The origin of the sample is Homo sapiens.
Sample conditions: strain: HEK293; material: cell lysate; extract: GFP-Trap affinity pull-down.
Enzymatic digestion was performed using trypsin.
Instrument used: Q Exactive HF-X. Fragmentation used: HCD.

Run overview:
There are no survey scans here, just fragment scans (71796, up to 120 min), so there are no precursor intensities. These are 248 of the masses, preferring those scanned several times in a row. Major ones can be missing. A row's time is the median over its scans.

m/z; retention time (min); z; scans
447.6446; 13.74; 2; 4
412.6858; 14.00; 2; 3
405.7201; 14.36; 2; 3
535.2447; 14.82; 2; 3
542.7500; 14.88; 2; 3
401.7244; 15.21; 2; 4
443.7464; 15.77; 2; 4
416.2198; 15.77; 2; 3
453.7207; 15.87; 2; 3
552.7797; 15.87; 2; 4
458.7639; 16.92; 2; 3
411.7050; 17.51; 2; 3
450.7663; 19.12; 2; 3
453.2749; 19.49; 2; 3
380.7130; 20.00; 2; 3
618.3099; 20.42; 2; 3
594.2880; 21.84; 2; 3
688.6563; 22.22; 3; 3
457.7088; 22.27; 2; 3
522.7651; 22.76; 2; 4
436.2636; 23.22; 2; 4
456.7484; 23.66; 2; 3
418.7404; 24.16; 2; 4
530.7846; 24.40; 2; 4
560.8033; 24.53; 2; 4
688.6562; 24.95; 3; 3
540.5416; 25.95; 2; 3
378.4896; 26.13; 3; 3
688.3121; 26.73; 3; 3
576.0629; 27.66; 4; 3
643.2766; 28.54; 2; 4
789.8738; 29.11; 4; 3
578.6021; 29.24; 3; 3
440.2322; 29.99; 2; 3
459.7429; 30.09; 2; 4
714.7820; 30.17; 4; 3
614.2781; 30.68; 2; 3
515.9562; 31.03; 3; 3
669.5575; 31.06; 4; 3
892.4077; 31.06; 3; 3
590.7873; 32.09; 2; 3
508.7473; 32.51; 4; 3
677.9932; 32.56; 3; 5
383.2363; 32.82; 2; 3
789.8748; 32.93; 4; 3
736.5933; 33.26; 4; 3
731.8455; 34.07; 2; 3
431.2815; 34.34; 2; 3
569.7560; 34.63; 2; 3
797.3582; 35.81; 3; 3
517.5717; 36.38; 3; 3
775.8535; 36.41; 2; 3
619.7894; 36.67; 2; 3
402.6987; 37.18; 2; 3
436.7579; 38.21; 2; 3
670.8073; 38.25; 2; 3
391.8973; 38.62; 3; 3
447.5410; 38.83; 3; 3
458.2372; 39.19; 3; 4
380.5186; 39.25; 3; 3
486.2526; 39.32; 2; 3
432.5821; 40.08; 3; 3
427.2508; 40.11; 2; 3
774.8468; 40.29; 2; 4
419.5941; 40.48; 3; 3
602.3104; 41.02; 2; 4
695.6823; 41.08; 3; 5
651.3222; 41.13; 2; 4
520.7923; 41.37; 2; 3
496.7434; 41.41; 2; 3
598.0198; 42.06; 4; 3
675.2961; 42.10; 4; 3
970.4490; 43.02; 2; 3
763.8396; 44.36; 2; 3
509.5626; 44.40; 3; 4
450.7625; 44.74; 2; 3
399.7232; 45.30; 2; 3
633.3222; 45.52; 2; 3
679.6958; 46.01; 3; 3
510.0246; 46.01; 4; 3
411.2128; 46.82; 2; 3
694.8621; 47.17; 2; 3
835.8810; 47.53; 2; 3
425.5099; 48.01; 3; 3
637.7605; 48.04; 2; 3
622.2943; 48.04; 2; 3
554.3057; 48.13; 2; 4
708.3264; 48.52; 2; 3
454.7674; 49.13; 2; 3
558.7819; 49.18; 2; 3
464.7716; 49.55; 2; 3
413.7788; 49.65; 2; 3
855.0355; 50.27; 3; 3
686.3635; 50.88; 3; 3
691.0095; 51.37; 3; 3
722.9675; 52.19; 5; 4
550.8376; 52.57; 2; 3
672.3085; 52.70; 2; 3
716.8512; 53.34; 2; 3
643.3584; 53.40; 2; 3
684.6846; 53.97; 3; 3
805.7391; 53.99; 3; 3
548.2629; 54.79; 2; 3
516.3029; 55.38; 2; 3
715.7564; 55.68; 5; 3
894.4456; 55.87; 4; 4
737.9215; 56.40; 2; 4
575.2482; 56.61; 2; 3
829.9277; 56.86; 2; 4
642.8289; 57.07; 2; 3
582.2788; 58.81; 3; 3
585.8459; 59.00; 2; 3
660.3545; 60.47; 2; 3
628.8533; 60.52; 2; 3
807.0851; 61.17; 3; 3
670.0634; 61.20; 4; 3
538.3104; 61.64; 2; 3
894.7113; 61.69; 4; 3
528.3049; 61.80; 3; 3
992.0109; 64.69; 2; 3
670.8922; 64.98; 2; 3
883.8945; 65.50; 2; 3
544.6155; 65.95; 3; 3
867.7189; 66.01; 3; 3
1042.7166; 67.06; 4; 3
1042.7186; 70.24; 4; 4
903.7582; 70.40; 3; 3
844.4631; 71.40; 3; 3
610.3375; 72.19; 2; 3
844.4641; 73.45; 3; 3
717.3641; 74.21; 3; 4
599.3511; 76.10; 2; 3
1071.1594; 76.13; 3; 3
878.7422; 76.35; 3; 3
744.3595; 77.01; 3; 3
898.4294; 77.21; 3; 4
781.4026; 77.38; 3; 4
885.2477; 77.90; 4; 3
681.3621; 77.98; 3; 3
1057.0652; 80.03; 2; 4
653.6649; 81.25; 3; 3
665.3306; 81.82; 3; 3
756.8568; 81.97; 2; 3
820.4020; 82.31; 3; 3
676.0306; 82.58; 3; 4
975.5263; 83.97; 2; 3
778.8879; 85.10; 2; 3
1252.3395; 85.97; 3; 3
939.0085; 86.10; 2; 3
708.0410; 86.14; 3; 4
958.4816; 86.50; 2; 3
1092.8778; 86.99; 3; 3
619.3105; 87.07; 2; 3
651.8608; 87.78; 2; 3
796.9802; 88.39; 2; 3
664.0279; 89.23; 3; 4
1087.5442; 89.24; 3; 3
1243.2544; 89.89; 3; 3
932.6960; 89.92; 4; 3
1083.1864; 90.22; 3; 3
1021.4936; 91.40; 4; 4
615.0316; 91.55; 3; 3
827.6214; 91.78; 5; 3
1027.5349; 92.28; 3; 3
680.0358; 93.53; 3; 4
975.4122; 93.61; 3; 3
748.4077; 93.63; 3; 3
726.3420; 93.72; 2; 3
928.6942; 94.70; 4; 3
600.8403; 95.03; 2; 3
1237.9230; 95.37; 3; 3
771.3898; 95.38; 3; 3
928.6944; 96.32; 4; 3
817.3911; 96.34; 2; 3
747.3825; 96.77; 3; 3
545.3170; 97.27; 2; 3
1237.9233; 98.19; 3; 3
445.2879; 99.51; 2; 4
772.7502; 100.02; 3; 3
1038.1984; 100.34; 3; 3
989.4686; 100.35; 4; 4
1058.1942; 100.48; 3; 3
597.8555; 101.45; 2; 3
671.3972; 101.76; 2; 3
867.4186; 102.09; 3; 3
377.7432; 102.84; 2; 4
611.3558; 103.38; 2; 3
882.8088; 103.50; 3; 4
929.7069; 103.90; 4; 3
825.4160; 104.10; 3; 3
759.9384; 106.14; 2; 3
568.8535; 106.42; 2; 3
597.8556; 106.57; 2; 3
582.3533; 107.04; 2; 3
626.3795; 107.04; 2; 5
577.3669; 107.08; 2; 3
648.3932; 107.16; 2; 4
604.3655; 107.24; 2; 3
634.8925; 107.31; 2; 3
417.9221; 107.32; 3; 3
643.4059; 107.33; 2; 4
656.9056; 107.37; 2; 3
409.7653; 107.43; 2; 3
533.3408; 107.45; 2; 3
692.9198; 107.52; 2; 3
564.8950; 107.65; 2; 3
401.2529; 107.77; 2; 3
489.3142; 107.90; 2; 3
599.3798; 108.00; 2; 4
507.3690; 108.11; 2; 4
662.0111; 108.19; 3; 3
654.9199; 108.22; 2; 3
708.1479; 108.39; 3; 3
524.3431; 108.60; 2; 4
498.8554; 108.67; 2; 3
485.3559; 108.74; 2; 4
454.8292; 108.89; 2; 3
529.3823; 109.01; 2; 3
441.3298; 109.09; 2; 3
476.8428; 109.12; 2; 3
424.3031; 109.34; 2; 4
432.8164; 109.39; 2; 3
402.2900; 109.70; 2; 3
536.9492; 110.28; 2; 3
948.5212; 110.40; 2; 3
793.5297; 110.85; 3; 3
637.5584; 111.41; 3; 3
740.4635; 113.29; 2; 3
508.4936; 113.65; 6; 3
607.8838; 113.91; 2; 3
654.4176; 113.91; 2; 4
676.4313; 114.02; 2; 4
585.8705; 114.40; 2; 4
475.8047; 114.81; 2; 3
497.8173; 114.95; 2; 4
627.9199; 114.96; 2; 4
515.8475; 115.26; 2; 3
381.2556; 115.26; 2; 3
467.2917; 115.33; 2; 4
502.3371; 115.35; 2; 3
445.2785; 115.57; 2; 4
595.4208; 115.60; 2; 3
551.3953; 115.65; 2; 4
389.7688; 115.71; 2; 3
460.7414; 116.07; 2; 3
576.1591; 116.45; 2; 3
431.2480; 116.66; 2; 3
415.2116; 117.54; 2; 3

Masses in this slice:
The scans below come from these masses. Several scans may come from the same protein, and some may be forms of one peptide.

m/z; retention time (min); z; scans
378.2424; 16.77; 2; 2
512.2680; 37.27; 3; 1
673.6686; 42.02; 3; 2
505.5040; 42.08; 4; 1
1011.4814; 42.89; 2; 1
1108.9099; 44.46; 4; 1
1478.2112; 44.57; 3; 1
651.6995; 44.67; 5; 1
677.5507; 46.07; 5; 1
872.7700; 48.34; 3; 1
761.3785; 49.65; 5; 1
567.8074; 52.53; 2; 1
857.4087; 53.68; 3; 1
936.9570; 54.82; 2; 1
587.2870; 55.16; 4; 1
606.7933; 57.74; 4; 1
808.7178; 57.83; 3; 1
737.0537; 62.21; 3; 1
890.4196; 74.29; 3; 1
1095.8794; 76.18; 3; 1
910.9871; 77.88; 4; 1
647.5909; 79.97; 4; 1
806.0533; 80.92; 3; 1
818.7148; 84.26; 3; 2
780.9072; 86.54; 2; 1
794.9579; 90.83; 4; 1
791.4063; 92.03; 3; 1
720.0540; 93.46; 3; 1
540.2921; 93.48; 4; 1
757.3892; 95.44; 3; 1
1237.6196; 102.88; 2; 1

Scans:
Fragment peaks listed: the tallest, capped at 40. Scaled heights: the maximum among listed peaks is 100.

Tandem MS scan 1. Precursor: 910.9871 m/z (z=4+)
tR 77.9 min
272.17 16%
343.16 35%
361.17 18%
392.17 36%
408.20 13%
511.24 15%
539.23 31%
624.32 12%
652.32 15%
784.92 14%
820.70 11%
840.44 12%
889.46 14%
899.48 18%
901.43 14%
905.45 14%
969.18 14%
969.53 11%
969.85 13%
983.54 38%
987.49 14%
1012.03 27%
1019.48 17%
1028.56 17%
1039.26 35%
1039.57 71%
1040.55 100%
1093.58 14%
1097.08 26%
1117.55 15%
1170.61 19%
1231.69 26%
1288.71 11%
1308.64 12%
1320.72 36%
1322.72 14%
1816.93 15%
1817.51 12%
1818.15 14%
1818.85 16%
Matches:
- SSSVYPLSQDLPYVHIIYQKPYYLGPVVEKR picked at isotope +2 60%
Ions assigned: 343.16 [b4-H2O], 361.17 [b4], 969.18 [y24+++], 983.54 [y16++], 1039.26 [y26+++], 1093.58 [y27+++], 1231.69 [y20++], 1320.72 [y11]

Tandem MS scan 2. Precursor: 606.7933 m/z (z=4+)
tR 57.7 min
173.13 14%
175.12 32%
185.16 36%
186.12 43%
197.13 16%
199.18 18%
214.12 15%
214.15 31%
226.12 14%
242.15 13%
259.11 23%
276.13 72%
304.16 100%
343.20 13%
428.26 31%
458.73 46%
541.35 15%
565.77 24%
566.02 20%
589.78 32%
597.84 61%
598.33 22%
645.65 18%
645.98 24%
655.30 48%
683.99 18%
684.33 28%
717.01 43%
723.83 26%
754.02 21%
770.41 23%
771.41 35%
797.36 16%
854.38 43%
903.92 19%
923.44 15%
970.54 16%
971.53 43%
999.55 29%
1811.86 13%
Matches:
- FQVDKVNFHMFDVGGQRDER 99%
Ions assigned: 175.12 [y1], 186.12 [int. VN-CO], 214.12 [int. VN], 259.11 [b2-NH3], 276.13 [b2], 304.16 [y2], 343.20 [int. VDK], 458.73 [y8++], 589.78 [y10++], 645.65 [y16+++], 645.98 [y16+++ 13C], 655.30 [y11++], 683.99 [y17+++], 684.33 [y17+++ 13C], 717.01 [y18+++], 723.83 [y12++], 797.36 [y13++], 854.38 [y14++], 903.92 [y15++]

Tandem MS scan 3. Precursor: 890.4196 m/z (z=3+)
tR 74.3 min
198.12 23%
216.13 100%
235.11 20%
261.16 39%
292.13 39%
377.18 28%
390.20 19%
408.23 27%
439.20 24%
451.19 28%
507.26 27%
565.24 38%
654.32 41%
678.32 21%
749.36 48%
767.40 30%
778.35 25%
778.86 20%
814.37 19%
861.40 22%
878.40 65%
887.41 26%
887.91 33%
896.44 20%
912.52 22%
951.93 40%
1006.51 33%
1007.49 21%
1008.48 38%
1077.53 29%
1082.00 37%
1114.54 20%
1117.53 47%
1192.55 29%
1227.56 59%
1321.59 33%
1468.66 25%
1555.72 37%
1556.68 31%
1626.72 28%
Matches:
- SKGYAFIEFASFEDAKEALNSCNK 99%
Ions assigned: 198.12 [b2-H2O], 216.13 [b2], 235.11 [int. YA], 261.16 [y2], 292.13 [int. GYA], 390.20 [int. FIE], 439.20 [int. GYAF], 451.19 [y4], 507.26 [b5], 565.24 [y5], 654.32 [b6], 678.32 [y6], 749.36 [y7], 767.40 [b7], 778.35 [y14++], 878.40 [y8], 887.41 [y16++], 887.91 [b16-NH3++], 896.44 [b8], 951.93 [y17++], 1006.51 [y9], 1008.48 [y18++], 1077.53 [y10], 1082.00 [y19++], 1114.54 [b10], 1117.53 [y20++], 1192.55 [y11], 1227.56 [y22++], 1321.59 [y12], 1468.66 [y13], 1555.72 [y14], 1626.72 [y15]

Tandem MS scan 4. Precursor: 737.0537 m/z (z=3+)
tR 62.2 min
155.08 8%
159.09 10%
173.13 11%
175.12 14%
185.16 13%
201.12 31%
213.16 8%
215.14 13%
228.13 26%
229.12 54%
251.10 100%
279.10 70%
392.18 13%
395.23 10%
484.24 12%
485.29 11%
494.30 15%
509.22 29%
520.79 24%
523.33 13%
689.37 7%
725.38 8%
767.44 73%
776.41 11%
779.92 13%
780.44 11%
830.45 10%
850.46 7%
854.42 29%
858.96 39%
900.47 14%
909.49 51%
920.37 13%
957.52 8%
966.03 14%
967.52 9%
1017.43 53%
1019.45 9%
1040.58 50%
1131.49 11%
Matches:
- DYLTGTGQDSSHLVLVTFKK 90%
Ions assigned: 251.10 [a2], 279.10 [b2], 392.18 [b3], 523.33 [y4], 779.92 [y14++], 830.45 [y15++], 850.46 [y16-NH3++], 858.96 [y16++], 900.47 [y17-H2O++], 909.49 [y17++], 957.52 [y18-NH3++], 966.03 [y18++]

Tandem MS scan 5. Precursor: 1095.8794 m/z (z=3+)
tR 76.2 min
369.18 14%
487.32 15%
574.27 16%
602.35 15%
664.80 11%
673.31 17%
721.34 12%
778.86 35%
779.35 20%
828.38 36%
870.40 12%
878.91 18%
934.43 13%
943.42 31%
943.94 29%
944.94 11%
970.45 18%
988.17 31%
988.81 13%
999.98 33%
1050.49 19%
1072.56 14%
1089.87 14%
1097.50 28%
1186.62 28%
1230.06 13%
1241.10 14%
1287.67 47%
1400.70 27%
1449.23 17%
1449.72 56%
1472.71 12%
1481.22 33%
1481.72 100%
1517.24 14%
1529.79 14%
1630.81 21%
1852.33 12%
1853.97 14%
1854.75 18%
Matches:
- TDKPRQEDKDDLDVTELTNEDLLDQLVK 90%
Ions assigned: 487.32 [y4], 602.35 [y5], 664.80 [b11++], 721.34 [b12++], 778.86 [b13++], 828.38 [b14++], 870.40 [b15-NH3++], 878.91 [b15++], 934.43 [b16-H2O++], 970.45 [b8], 999.98 [b17++], 1089.87 [precursor-H2O+++], 1186.62 [y10], 1287.67 [y11], 1529.79 [y13]

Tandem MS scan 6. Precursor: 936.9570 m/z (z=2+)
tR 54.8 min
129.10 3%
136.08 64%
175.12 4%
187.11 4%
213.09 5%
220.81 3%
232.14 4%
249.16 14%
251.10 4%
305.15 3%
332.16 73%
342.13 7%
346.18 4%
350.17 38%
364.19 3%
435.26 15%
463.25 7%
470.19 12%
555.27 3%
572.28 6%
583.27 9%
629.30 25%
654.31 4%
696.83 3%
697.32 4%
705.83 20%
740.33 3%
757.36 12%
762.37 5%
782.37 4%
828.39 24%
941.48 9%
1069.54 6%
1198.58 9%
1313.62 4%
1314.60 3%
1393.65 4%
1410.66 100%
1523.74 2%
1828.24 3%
Matches:
- VSYIPDEQIAQGPENGR 99%
Ions assigned: 136.08 [Y immonium], 175.12 [y1], 187.11 [b2], 213.09 [int. PD], 232.14 [y2], 251.10 [int. SY], 332.16 [b3-H2O], 342.13 [int. PDE], 346.18 [y3], 350.17 [b3], 364.19 [int. SYI], 435.26 [a4], 463.25 [b4], 470.19 [int. PDEQ], 572.28 [y5], 583.27 [int. PDEQI], 629.30 [y6], 654.31 [int. PDEQIA], 696.83 [y13-H2O++], 697.32 [y13-NH3++], 705.83 [y13++], 740.33 [y7-NH3], 757.36 [y7], 762.37 [y14++], 828.39 [y8], 941.48 [y9], 1069.54 [y10], 1198.58 [y11], 1313.62 [y12], 1393.65 [y13-NH3], 1410.66 [y13], 1523.74 [y14]

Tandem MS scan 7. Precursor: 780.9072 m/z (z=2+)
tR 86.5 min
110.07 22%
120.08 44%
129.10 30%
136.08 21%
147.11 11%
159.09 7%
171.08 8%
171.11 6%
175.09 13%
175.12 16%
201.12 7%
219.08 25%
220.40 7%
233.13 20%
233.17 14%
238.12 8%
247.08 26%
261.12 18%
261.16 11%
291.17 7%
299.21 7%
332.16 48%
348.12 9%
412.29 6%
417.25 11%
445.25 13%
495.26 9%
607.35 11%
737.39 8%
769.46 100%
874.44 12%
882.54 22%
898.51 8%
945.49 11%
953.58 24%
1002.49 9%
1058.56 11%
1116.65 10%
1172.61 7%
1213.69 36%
Matches:
- DMTPYALPVIGEVR 99%
Ions assigned: 136.08 [Y immonium], 171.11 [int. IG], 175.12 [y1], 219.08 [a2], 233.13 [int. PY-CO], 247.08 [b2], 261.12 [int. PY], 332.16 [int. PYA], 348.12 [b3], 445.25 [int. PYAL], 607.35 [y11++], 769.46 [y7], 882.54 [y8], 953.58 [y9], 1116.65 [y10], 1213.69 [y11]
Likely also present: KGLIAAICAGPTALLAHEIGFGSK [z=3] - 147.11 [y1], 291.17 [y3], 299.21 [b3], 412.29 [b4], 495.26 [y5], 737.39 [y7], 874.44 [y8], 1058.56 [y10]

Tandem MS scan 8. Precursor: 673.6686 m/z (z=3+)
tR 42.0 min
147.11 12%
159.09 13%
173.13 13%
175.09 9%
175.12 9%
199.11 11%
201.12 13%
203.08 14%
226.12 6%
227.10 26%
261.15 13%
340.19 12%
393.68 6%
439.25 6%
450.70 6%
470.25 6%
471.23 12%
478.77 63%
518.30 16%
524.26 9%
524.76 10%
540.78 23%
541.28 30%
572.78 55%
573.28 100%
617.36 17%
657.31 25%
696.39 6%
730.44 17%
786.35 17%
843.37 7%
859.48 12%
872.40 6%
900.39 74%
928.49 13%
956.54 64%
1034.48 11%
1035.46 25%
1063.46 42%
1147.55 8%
Matches:
- RGEAGWEGGYPEIVKENK 99%
Ions assigned: 147.11 [y1], 159.09 [W immonium], 199.11 [int. PE-CO], 227.10 [int. PE], 261.15 [y2], 340.19 [int. PEI], 393.68 [b7++], 439.25 [int. PEIV], 450.70 [b9++], 470.25 [y8-NH3++], 471.23 [b5], 478.77 [y8++], 518.30 [y4], 617.36 [y5], 657.31 [b6], 696.39 [int. PEIVKE], 730.44 [y6], 786.35 [b7], 843.37 [b8], 859.48 [y7], 872.40 [a9], 900.39 [b9], 956.54 [y8], 1035.46 [a10], 1063.46 [b10]

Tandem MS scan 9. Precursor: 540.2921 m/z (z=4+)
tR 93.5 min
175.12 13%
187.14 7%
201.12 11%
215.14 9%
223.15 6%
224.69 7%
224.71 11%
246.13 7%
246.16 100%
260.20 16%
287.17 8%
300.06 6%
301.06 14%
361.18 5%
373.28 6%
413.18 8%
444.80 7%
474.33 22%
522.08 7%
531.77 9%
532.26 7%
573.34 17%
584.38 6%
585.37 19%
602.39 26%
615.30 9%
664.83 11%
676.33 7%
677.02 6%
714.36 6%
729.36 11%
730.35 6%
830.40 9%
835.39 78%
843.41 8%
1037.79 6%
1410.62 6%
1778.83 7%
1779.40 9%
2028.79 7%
Matches:
- LDDKELEKLEDEVQTLLK 90%
Ions assigned: 187.14 [y3++], 201.12 [a2], 260.20 [y2], 373.28 [y3], 474.33 [y4], 584.38 [y5-H2O], 602.39 [y5], 664.83 [b11++], 714.36 [b6], 729.36 [b12++], 843.41 [b7]

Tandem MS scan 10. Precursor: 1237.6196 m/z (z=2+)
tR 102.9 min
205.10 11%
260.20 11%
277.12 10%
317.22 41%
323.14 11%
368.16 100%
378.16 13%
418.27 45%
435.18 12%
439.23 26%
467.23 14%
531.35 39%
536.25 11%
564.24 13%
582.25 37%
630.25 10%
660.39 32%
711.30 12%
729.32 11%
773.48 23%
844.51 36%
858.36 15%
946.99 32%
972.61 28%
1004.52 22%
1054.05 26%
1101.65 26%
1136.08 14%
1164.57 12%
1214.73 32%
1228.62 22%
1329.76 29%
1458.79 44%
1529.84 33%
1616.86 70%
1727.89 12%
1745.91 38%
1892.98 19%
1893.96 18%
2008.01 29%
Matches:
- FGYVDFESAEDLEKALELTGLK 99%
Ions assigned: 205.10 [b2], 260.20 [y2], 277.12 [int. FE], 317.22 [y3], 368.16 [b3], 378.16 [int. YVD], 418.27 [y4], 435.18 [int. GYVD], 439.23 [a4], 467.23 [b4], 531.35 [y5], 564.24 [b5-H2O], 582.25 [b5], 660.39 [y6], 729.32 [b6], 773.48 [y7], 844.51 [y8], 858.36 [b7], 946.99 [y17++], 972.61 [y9], 1004.52 [y18++], 1054.05 [y19++], 1101.65 [y10], 1164.57 [b21++], 1214.73 [y11], 1228.62 [precursor-H2O++], 1329.76 [y12], 1458.79 [y13], 1529.84 [y14], 1616.86 [y15], 1727.89 [y16-H2O], 1745.91 [y16], 1892.98 [y17], 2008.01 [y18]

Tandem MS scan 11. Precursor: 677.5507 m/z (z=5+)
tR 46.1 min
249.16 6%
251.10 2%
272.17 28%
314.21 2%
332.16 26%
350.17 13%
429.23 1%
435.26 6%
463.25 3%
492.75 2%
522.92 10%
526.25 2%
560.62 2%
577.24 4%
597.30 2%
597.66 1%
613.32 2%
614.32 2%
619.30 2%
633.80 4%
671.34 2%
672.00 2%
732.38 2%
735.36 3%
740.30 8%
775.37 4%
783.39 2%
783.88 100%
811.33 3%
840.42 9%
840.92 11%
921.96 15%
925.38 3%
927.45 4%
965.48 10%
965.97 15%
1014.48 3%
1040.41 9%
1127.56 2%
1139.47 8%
Matches:
- LNGHQLENHALKVSYIPDEQIAQGPENGRR 90%
Ions assigned: 251.10 [int. SY], 332.16 [int. VSY-H2O], 350.17 [int. VSY], 463.25 [int. VSYI], 492.75 [y9++], 522.92 [y14+++], 560.62 [y15+++], 613.32 [y11++], 614.32 [b11++], 735.36 [y13++], 775.37 [b7-NH3], 783.88 [y14++], 840.42 [y15++], 840.92 [y15++ 13C], 921.96 [y16++], 965.48 [y17++], 965.97 [y17++ 13C]
Likely also present: TLVDNAYSCDPR [z=2] - 272.17 [y2], 314.21 [b3], 429.23 [b4], 577.24 [y5], 740.30 [y6], 811.33 [y7], 925.38 [y8], 1040.41 [y9], 1139.47 [y10]

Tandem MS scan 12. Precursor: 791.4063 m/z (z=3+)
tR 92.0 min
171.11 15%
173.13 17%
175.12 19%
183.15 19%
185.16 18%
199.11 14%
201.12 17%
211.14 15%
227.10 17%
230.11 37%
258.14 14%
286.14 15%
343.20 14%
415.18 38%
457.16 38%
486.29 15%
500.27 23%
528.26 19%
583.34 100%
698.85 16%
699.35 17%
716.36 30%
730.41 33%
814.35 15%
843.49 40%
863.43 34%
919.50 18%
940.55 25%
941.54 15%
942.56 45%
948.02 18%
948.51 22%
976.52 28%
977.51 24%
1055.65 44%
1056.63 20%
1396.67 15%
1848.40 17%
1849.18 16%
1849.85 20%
Matches:
- KEDPFVFIPEDDPLFPPIEK 90%
Ions assigned: 227.10 [b4-NH3++], 258.14 [b2], 457.16 [int. PEDD], 486.29 [y4], 583.34 [y5], 698.85 [y12++], 699.35 [y12++ 13C], 716.36 [b6], 730.41 [y6], 843.49 [y7], 863.43 [b7], 940.55 [y8], 948.51 [a8], 976.52 [b8], 1396.67 [y12]

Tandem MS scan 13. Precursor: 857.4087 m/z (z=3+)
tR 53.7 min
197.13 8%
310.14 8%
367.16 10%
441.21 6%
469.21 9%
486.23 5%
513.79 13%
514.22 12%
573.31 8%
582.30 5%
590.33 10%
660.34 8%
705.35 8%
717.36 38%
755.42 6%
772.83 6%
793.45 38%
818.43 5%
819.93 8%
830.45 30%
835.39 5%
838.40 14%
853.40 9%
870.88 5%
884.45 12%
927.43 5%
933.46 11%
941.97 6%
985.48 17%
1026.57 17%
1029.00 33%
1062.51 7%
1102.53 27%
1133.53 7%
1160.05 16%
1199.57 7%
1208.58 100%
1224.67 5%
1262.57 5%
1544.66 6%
Matches:
- GPPDFSSDEEREPTPVLGSGAAAAGR 99%
Ions assigned: 197.13 [int. PV], 310.14 [int. PPD], 367.16 [b4], 513.79 [y12++], 573.31 [y7], 660.34 [y8], 717.36 [y9], 755.42 [y16++], 772.83 [b14++], 819.93 [y17++], 830.45 [y10], 838.40 [y25+++], 870.88 [b16++], 884.45 [y18++], 927.43 [b17++], 933.46 [y19-NH3++], 941.97 [y19++], 985.48 [y20++], 1026.57 [y12], 1029.00 [y21++], 1102.53 [y22++], 1160.05 [y23++], 1199.57 [y24-H2O++], 1208.58 [y24++], 1224.67 [y14], 1544.66 [b14]

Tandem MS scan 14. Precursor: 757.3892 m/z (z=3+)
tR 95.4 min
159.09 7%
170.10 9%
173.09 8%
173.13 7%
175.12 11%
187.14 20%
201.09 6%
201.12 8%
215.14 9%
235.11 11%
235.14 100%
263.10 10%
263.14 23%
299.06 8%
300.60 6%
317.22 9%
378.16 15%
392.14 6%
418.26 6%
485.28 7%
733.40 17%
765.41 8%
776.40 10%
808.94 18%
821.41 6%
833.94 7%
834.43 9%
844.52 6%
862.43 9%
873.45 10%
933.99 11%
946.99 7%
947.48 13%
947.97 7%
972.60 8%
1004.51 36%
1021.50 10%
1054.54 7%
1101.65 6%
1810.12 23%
Against scan 10, the neutral mass is about 204.08 Da lighter. The peaks in common include scan 10's y3, y4, y8, y9, y10, y17++ and y18++.
Matches:
- YVDFESAEDLEKALELTGLK 90%
Ions assigned: 173.09 [int. AE-CO], 187.14 [int. LT-CO], 201.09 [int. AE], 201.12 [y4-NH3++], 215.14 [int. LT], 235.11 [int. DF-CO], 235.14 [a2], 263.10 [int. DF], 263.14 [b2], 317.22 [y3], 378.16 [b3], 418.26 [y4], 808.94 [y15++], 844.52 [y8], 946.99 [y17++], 972.60 [y9], 1004.51 [y18++], 1101.65 [y10]

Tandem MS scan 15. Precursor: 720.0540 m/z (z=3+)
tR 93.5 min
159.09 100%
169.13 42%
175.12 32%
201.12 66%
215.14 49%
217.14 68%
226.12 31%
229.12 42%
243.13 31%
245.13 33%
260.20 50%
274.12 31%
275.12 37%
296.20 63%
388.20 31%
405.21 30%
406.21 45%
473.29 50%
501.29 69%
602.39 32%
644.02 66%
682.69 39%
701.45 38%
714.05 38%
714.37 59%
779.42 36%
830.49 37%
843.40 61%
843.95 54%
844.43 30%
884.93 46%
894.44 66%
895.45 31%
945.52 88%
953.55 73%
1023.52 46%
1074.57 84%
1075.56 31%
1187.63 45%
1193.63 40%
The same neutral mass as scan 9, at another charge and at about the same time. Recurring here: that scan's b6, b7, y2 and y5.
Matches:
- LDDKELEKLEDEVQTLLK 99%
Ions assigned: 201.12 [a2], 229.12 [b2], 260.20 [y2], 602.39 [y5], 644.02 [y16+++], 701.45 [y6], 714.05 [precursor-H2O+++], 714.37 [b6], 830.49 [y7], 843.40 [b7], 843.95 [y14++], 884.93 [b15-NH3++], 945.52 [y8], 1074.57 [y9], 1187.63 [y10]

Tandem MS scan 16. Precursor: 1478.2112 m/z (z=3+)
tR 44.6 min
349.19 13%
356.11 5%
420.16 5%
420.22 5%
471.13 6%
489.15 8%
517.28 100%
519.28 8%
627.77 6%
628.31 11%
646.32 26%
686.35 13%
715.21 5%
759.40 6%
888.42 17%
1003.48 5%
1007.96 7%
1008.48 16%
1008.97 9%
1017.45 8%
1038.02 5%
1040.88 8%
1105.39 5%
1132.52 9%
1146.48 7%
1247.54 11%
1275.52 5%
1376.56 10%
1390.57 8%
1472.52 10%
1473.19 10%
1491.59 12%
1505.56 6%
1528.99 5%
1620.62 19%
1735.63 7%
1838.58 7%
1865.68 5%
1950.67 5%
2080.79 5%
Matches:
- NAKKEDSDEEEDDDSEEDEEDDEDEDEDEDEIEPAAMK 99%
Ions assigned: 349.19 [y3], 420.22 [y4], 489.15 [int. EEDD], 517.28 [y5], 628.31 [y6-H2O], 646.32 [y6], 686.35 [b6], 759.40 [y7], 888.42 [b8], 1003.48 [y9], 1017.45 [b9], 1040.88 [b18++], 1105.39 [b19++], 1132.52 [y10], 1146.48 [b10], 1247.54 [y11], 1275.52 [b11], 1390.57 [b12], 1472.52 [precursor-NH3+++], 1491.59 [y13], 1505.56 [b13], 1620.62 [b14], 2080.79 [b18]

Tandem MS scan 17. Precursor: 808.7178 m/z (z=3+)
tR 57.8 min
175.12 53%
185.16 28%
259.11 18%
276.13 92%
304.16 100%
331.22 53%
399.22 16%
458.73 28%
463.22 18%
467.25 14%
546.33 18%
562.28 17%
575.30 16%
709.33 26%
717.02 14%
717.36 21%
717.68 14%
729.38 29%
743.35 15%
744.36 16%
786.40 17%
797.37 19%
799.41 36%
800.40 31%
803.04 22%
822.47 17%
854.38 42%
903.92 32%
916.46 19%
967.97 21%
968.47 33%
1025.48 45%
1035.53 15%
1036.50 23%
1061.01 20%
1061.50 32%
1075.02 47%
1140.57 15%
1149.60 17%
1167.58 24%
Same neutral mass as scan 2, in a different charge state and at about the same time. Recurring here: scan 2's b2, y1, y2, y8++, y13++, y14++, y15++ and y18+++.
Matches:
- FQVDKVNFHMFDVGGQRDER 99%
Ions assigned: 175.12 [y1], 259.11 [b2-NH3], 276.13 [b2], 304.16 [y2], 458.73 [y8++], 575.30 [y4], 717.02 [y18+++], 743.35 [y6-NH3], 797.37 [y13++], 803.04 [precursor-NH3+++], 854.38 [y14++], 903.92 [y15++], 916.46 [y8], 967.97 [y16++], 968.47 [y16++ 13C], 1025.48 [y17++], 1061.01 [b18++], 1061.50 [b18++ 13C], 1075.02 [y18++]

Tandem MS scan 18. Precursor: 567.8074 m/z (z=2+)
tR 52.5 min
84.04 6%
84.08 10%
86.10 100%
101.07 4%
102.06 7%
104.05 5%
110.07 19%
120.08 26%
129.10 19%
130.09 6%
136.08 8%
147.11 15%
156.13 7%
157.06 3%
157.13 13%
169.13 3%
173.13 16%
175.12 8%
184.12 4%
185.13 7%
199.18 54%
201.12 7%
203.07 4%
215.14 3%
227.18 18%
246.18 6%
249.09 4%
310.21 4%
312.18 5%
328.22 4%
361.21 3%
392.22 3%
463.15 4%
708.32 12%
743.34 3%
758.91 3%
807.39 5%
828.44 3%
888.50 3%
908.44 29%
Matches:
- IITVSMEDVK 99%
Ions assigned: 84.04 [E-H2O immonium], 84.08 [K-NH3 immonium], 86.10 [L/I immonium], 102.06 [E immonium], 104.05 [M immonium], 129.10 [y1-H2O], 130.09 [y1-NH3], 147.11 [y1], 173.13 [int. TV-CO], 199.18 [a2], 201.12 [int. TV], 215.14 [int. IT], 227.18 [b2], 246.18 [y2], 310.21 [b3-H2O], 328.22 [b3], 361.21 [y3], 463.15 [int. SMED], 708.32 [y6], 807.39 [y7], 908.44 [y8]

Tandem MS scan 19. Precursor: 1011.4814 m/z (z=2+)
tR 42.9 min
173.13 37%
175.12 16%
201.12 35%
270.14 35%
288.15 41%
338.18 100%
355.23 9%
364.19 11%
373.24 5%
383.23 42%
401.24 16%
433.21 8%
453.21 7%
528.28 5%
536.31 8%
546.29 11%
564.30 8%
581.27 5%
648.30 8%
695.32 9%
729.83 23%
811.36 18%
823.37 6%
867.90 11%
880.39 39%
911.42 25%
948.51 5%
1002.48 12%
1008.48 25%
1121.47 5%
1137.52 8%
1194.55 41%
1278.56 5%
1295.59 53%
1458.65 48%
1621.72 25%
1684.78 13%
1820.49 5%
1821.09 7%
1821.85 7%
Matches:
- SISLYYTGEKGQNQDYR 99%
Ions assigned: 173.13 [a2], 175.12 [y1], 201.12 [b2], 270.14 [b3-H2O], 288.15 [b3], 338.18 [y2], 364.19 [int. SLY], 373.24 [a4], 383.23 [b4-H2O], 401.24 [b4], 453.21 [y3], 536.31 [a5], 546.29 [b5-H2O], 564.30 [b5], 581.27 [y4], 648.30 [y11++], 695.32 [y5], 729.83 [y12++], 811.36 [y13++], 823.37 [y6], 867.90 [y14++], 880.39 [y7], 911.42 [y15++], 1002.48 [precursor-H2O++], 1008.48 [y8], 1137.52 [y9], 1194.55 [y10], 1278.56 [y11-NH3], 1295.59 [y11], 1458.65 [y12], 1621.72 [y13], 1684.78 [b15], 1821.85 [y15]

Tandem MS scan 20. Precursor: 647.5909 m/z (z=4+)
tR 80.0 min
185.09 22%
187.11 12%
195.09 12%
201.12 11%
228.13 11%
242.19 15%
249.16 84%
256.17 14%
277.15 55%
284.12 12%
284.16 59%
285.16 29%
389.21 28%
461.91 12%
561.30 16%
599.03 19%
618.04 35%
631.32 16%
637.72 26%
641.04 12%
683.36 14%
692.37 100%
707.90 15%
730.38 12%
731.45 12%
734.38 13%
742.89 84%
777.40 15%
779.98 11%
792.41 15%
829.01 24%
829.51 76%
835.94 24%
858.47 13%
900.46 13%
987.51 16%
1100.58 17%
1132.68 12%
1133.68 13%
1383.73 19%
Matches:
- LYIGNLNESVTPADLEKVFAEHK 99%
Ions assigned: 187.11 [int. SV], 201.12 [int. VT], 228.13 [int. NL], 249.16 [a2], 277.15 [b2], 284.12 [int. PAD], 461.91 [y12+++], 561.30 [b5], 631.32 [y5], 683.36 [y12-H2O++], 692.37 [y12++], 730.38 [y6], 734.38 [y13-NH3++], 742.89 [y13++], 792.41 [y14++], 835.94 [y15++], 858.47 [y7], 900.46 [y16++], 987.51 [y8], 1383.73 [y12]

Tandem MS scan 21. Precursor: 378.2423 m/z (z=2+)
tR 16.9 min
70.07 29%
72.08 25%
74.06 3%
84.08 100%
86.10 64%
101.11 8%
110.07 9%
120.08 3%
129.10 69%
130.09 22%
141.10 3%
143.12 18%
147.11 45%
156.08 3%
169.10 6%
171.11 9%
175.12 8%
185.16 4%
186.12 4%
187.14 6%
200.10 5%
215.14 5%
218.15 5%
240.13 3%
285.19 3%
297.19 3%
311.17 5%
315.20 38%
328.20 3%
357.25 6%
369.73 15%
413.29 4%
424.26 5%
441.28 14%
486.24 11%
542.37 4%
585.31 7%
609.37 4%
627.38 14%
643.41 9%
Matches:
- KGAAIPAK 99%
Ions assigned: 70.07 [P immonium], 84.08 [K-NH3 immonium], 86.10 [L/I immonium], 101.11 [a1], 129.10 [y1-H2O], 130.09 [y1-NH3], 147.11 [y1], 169.10 [b2-NH3], 186.12 [b2], 200.10 [int. GAA], 218.15 [y2], 240.13 [b3-NH3], 297.19 [y3-H2O], 311.17 [b4-NH3], 315.20 [y3], 328.20 [b4], 369.73 [precursor-NH3++], 413.29 [a5], 424.26 [b5-NH3], 441.28 [b5], 609.37 [b7], 627.38 [y7]

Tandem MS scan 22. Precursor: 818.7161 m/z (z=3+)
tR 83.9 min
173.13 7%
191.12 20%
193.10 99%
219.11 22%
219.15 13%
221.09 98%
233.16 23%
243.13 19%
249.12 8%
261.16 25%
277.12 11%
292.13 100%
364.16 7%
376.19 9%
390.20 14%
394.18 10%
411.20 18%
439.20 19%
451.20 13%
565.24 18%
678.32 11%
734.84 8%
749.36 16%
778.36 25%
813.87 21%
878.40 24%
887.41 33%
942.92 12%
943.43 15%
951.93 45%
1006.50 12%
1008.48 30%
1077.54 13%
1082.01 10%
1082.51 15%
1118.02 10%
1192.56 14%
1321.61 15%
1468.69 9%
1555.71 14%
Against scan 3, this peptide measures about 215.11 Da lighter. The peaks in common include scan 3's y11, y12, y14, y14++, y16++, y17++, y18++ and y19++.
Matches:
- GYAFIEFASFEDAKEALNSCNK 99%
Ions assigned: 191.12 [int. AF-CO], 193.10 [a2], 219.11 [int. AF], 221.09 [b2], 243.13 [int. IE], 249.12 [int. EF-CO], 261.16 [y2], 277.12 [int. EF], 292.13 [b3], 364.16 [y3], 390.20 [int. FIE], 411.20 [a4], 439.20 [b4], 451.20 [y4], 565.24 [y5], 678.32 [y6], 734.84 [y13++], 749.36 [y7], 778.36 [y14++], 813.87 [y15++], 878.40 [y8], 887.41 [y16++], 942.92 [y17-H2O++], 943.43 [y17-NH3++], 951.93 [y17++], 1006.50 [y9], 1008.48 [y18++], 1077.54 [y10], 1082.01 [y19++], 1082.51 [y19++ 13C], 1192.56 [y11], 1321.61 [y12], 1555.71 [y14]

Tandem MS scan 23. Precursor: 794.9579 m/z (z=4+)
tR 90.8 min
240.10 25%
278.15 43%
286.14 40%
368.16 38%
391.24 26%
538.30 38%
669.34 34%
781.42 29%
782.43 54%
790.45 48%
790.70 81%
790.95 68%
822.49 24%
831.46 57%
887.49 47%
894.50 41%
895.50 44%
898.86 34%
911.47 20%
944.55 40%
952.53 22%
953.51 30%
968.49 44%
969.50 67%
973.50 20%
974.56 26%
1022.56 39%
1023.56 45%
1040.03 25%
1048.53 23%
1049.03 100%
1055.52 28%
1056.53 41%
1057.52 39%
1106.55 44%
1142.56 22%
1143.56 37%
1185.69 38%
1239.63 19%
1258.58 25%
Matches:
- QQQVDIPLRLLVPTQYVGAIIGKEGATIR 60%
Ions assigned: 240.10 [b2-NH3], 368.16 [b3-NH3], 790.45 [precursor-H2O++++], 790.70 [precursor-NH3++++], 790.95 [precursor-NH3++++ 13C], 822.49 [y23+++], 831.46 [y8], 887.49 [y17++], 944.55 [y9], 1185.69 [y12]

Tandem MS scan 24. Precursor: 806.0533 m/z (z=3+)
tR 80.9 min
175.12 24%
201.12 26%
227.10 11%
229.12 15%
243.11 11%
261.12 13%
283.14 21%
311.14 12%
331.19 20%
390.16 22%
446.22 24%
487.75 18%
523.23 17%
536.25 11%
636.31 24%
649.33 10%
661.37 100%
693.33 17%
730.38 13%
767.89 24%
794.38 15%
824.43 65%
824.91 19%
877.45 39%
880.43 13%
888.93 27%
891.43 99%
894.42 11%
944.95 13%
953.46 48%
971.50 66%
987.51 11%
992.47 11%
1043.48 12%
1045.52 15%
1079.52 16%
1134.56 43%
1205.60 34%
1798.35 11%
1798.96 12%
Matches:
- DILKEMFPYEASTPTGISASCR 99%
Ions assigned: 175.12 [y1], 201.12 [a2], 229.12 [b2], 390.16 [int. PYE], 446.22 [y9++], 487.75 [b8++], 523.23 [y5], 536.25 [int. KEMF], 636.31 [y6], 693.33 [y7], 730.38 [b6], 794.38 [y8], 877.45 [b7], 891.43 [y9]
Likely also present: EGIHAQQKEPM(+15.99)IGVNQELAYFYPELFR [z=4] - 661.37 [y5], 824.43 [y6], 971.50 [y7], 1134.56 [y8]

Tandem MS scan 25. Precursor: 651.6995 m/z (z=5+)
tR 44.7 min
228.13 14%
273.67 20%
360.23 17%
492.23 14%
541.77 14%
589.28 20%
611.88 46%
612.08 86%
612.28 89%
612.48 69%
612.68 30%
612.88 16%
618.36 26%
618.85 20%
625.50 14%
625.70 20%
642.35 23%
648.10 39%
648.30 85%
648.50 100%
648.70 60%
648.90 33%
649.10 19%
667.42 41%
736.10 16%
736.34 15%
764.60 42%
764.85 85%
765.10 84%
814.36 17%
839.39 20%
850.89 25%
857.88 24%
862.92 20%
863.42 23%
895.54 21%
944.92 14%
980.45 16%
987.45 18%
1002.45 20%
Matches: unidentified

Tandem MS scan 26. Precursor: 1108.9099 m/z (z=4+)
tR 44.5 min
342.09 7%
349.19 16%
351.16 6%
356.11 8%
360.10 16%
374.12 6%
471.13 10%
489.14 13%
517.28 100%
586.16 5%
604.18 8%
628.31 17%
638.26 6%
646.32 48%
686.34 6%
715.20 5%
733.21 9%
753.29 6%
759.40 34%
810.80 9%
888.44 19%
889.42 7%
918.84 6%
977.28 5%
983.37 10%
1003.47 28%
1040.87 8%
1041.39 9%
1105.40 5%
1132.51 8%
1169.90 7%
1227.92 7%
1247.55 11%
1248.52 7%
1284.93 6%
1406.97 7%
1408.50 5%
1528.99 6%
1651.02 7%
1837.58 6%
Same neutral mass as scan 16, at another charge and at about the same time. Shared peaks include scan 16's b19++, y3, y5, y6, y7, y9, y10 and y11.
Matches:
- NAKKEDSDEEEDDDSEEDEEDDEDEDEDEDEIEPAAMK 99%
Ions assigned: 342.09 [int. EDD-H2O], 349.19 [y3], 356.11 [int. DEE-H2O], 360.10 [int. EDD], 374.12 [int. DEE], 489.14 [int. EEDD], 517.28 [y5], 628.31 [y6-H2O], 638.26 [b11++], 646.32 [y6], 686.34 [b6], 753.29 [b13++], 759.40 [y7], 810.80 [b14++], 888.44 [y8], 918.84 [b16++], 983.37 [b17++], 1003.47 [y9], 1040.87 [b18++], 1105.40 [b19++], 1132.51 [y10], 1169.90 [b20++], 1247.55 [y11], 1284.93 [b22++], 1406.97 [b24++], 1528.99 [b26++], 1651.02 [b28++], 1837.58 [b31++]

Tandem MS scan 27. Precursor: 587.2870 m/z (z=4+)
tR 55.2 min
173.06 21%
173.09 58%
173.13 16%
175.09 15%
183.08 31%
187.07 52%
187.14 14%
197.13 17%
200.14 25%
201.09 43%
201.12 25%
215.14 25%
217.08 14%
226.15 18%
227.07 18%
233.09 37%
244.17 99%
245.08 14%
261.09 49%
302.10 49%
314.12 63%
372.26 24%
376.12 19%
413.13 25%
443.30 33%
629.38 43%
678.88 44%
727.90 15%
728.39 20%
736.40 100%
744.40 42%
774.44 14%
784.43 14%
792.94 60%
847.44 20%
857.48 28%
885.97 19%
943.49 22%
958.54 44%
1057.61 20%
Matches:
- EAMEDGEIDGNKVTLDWAKPK 99%
Ions assigned: 173.06 [int. DG], 173.09 [a2], 173.13 [int. VT-CO], 183.08 [b2-H2O], 187.07 [int. GE], 187.14 [int. TL-CO], 197.13 [int. TL-H2O], 200.14 [int. AK], 201.09 [b2], 201.12 [int. VT], 215.14 [int. TL], 217.08 [int. ED-CO], 226.15 [y2-H2O], 227.07 [int. ED-H2O], 233.09 [int. ME-CO], 244.17 [y2], 245.08 [int. ED], 261.09 [int. ME], 302.10 [int. EDG], 314.12 [b3-H2O], 372.26 [y3], 376.12 [int. MED], 443.30 [y4], 629.38 [y5], 678.88 [y12++], 736.40 [y13++], 744.40 [y6], 784.43 [y14-NH3++], 792.94 [y14++], 857.48 [y7], 885.97 [y16++], 943.49 [y17++], 958.54 [y8], 1057.61 [y9]

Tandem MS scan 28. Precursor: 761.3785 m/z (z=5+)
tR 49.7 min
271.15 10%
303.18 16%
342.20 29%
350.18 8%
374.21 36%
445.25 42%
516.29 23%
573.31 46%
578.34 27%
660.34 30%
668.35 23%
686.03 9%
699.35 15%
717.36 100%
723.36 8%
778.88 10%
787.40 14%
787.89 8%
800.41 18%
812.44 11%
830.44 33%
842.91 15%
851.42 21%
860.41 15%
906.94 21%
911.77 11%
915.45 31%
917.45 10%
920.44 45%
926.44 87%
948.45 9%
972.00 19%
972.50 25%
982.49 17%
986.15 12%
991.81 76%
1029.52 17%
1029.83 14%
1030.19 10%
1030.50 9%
Compared with scan 13, the neutral mass is about 1232.65 Da heavier. Shared peaks include that scan's y7, y8, y9 and y10.
Matches:
- NRPPLPAGTNSKGPPDFSSDEEREPTPVLGSGAAAAGR 90%
Ions assigned: 271.15 [b2], 303.18 [y3], 350.18 [y9-H2O++], 374.21 [y4], 445.25 [y5], 516.29 [y6], 573.31 [y7], 578.34 [b5], 660.34 [y8], 668.35 [y15-H2O++], 699.35 [y9-H2O], 717.36 [y9], 800.41 [b16++], 812.44 [y10-H2O], 830.44 [y10], 860.41 [b24+++], 926.44 [b26+++], 991.81 [b28+++], 1029.52 [b29+++]

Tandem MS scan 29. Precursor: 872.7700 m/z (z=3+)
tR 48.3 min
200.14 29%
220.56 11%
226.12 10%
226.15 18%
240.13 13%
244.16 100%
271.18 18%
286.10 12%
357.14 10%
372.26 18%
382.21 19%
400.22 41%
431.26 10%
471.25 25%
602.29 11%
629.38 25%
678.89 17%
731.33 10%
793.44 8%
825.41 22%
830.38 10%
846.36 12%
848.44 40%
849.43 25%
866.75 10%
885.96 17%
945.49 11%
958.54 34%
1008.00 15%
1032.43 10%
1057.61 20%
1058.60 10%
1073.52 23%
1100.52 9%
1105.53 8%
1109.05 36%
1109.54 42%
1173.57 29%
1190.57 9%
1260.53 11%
Compared with scan 27, this peptide measures about 270.17 Da heavier. Recurring here: scan 27's y2, y3, y5, y8, y9, y12++ and y16++. Shifted by that mass: scan 27's b2 to 471.25 (b5 here).
Matches:
- AAKEAMEDGEIDGNKVTLDWAKPK 99%
Ions assigned: 200.14 [int. AK], 226.15 [y2-H2O], 244.16 [y2], 271.18 [b3], 372.26 [y3], 382.21 [b4-H2O], 400.22 [b4], 471.25 [b5], 602.29 [b6], 629.38 [y5], 678.89 [y12++], 731.33 [b7], 825.41 [y22+++], 846.36 [b8], 866.75 [precursor-H2O+++], 885.96 [y16++], 958.54 [y8], 1008.00 [y18++], 1032.43 [b10], 1057.61 [y9], 1073.52 [y19++], 1100.52 [y20-NH3++], 1109.05 [y20++], 1173.57 [y21++], 1260.53 [b12]

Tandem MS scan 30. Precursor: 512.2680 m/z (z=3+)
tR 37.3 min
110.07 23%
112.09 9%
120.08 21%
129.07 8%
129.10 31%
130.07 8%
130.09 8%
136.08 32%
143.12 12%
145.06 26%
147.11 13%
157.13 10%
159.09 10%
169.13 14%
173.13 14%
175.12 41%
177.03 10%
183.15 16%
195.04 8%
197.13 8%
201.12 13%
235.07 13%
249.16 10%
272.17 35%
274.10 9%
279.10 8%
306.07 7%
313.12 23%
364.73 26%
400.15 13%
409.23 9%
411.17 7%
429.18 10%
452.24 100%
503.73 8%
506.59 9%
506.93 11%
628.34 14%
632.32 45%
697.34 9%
Matches:
- RVFNDCRDIIQR 90%
Ions assigned: 112.09 [R-NH3 immonium], 120.08 [b2-NH3++], 175.12 [y1], 452.24 [y7++], 503.73 [b8++], 506.59 [precursor-NH3+++], 506.93 [precursor-NH3+++ 13C], 632.32 [b5]

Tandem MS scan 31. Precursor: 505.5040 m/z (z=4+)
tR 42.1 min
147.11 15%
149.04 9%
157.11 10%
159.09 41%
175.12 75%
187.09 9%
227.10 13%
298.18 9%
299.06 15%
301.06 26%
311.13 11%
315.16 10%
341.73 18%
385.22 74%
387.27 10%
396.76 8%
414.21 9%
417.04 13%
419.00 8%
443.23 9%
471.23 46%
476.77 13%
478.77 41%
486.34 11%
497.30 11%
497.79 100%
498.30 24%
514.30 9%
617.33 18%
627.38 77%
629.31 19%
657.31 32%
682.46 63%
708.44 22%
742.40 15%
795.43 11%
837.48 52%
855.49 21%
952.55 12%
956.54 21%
The same neutral mass as scan 8, in a different charge state and at about the same time. The peaks in common include scan 8's b5, b6, y1, y8 and y8++.
Matches:
- RGEAGWEGGYPEIVKENK 90%
Ions assigned: 147.11 [y1], 159.09 [W immonium], 187.09 [y3-NH3++], 414.21 [b4], 443.23 [a5], 471.23 [b5], 478.77 [y8++], 617.33 [y11++], 629.31 [a6], 657.31 [b6], 956.54 [y8]
Likely also present: RLDLPIER [z=2] - 175.12 [y1], 385.22 [b3], 498.30 [b4], 514.30 [y4], 627.38 [y5], 708.44 [b6], 742.40 [y6], 837.48 [b7], 855.49 [y7]

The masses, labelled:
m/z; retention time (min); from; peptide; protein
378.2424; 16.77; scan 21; KGAAIPAK; NCL
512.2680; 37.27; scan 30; RVFNDCRDIIQR; GNAS (or a close relative)
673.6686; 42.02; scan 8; RGEAGWEGGYPEIVKENK; NSUN2
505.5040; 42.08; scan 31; RGEAGWEGGYPEIVKENK; NSUN2
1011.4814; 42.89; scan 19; SISLYYTGEKGQNQDYR; NCL
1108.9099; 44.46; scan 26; NAKKEDSDEEEDDDSEEDEEDDEDEDEDEDEIEPAAMK; NCL
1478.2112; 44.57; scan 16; NAKKEDSDEEEDDDSEEDEEDDEDEDEDEDEIEPAAMK; NCL
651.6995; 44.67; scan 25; unlabelled; -
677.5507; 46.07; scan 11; LNGHQLENHALKVSYIPDEQIAQGPENGRR; IGF2BP1
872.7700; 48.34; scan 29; AAKEAMEDGEIDGNKVTLDWAKPK; NCL
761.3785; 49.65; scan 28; NRPPLPAGTNSKGPPDFSSDEEREPTPVLGSGAAAAGR; TMPO
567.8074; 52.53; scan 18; IITVSMEDVK; NSUN2
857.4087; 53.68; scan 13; GPPDFSSDEEREPTPVLGSGAAAAGR; TMPO
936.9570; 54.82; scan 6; VSYIPDEQIAQGPENGR; IGF2BP1
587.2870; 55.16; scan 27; EAMEDGEIDGNKVTLDWAKPK; NCL
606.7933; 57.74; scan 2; FQVDKVNFHMFDVGGQRDER; GNAS (or a close relative)
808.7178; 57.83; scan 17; FQVDKVNFHMFDVGGQRDER; GNAS (or a close relative)
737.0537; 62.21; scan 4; DYLTGTGQDSSHLVLVTFKK; WDCP
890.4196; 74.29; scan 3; SKGYAFIEFASFEDAKEALNSCNK; NCL
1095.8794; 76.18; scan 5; TDKPRQEDKDDLDVTELTNEDLLDQLVK; TMPO
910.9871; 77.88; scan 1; SSSVYPLSQDLPYVHIIYQKPYYLGPVVEKR picked at isotope +2 (uncertain); WDCP, if the peptide is right
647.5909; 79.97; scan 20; LYIGNLNESVTPADLEKVFAEHK; IGF2BP1
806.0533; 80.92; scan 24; DILKEMFPYEASTPTGISASCR; TMPO
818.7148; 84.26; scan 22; GYAFIEFASFEDAKEALNSCNK; NCL
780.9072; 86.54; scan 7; DMTPYALPVIGEVR; WDCP
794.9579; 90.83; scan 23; QQQVDIPLRLLVPTQYVGAIIGKEGATIR (uncertain); IGF2BP1, if the peptide is right
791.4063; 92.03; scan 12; KEDPFVFIPEDDPLFPPIEK; NSUN2
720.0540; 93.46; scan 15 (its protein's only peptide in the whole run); LDDKELEKLEDEVQTLLK; HAUS3 (rests on one peptide)
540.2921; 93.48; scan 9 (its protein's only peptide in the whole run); LDDKELEKLEDEVQTLLK; HAUS3 (rests on one peptide)
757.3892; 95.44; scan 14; YVDFESAEDLEKALELTGLK; NCL
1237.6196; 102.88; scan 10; FGYVDFESAEDLEKALELTGLK; NCL

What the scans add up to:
- Scans 2, 17 and 30: 2 peptides of Guanine nucleotide-binding protein G(s) subunit alpha isoforms short (GNAS, P63092). These scans cover residues 212-231 and 374-385 of its 394 residues. Each could also come from a close relative.
- Scans 3, 10, 14, 16, 19, 21, 22, 26, 27 and 29: 9 peptides of Nucleolin (NCL, P19338). These scans cover residues 125-132, 139-176, 349-370, 458-474, 522-545 and 625-648 of its 710 residues.
- Scans 4 and 7: 2 peptides of WD repeat and coiled-coil-containing protein (WDCP, Q9H6R7). These scans cover residues 245-258 and 307-326 of its 721 residues. Scan 1 may belong here too.
- Scans 5, 13, 24 and 28: 4 peptides of Lamina-associated polypeptide 2, isoforms beta/gamma (TMPO, P42167). These scans cover residues 49-86, 99-126 and 343-364 of its 454 residues.
- Scans 6, 11 and 20: 3 peptides of Insulin-like growth factor 2 mRNA-binding protein 1 (IGF2BP1, Q9NZI8). These scans cover residues 4-26 and 139-168 of its 577 residues. Scan 23 may belong here too.
- Scans 8, 12, 18 and 31: 3 peptides of RNA cytosine C(5)-methyltransferase NSUN2 (NSUN2, Q08J23). These scans cover residues 29-46, 516-535 and 619-628 of its 767 residues.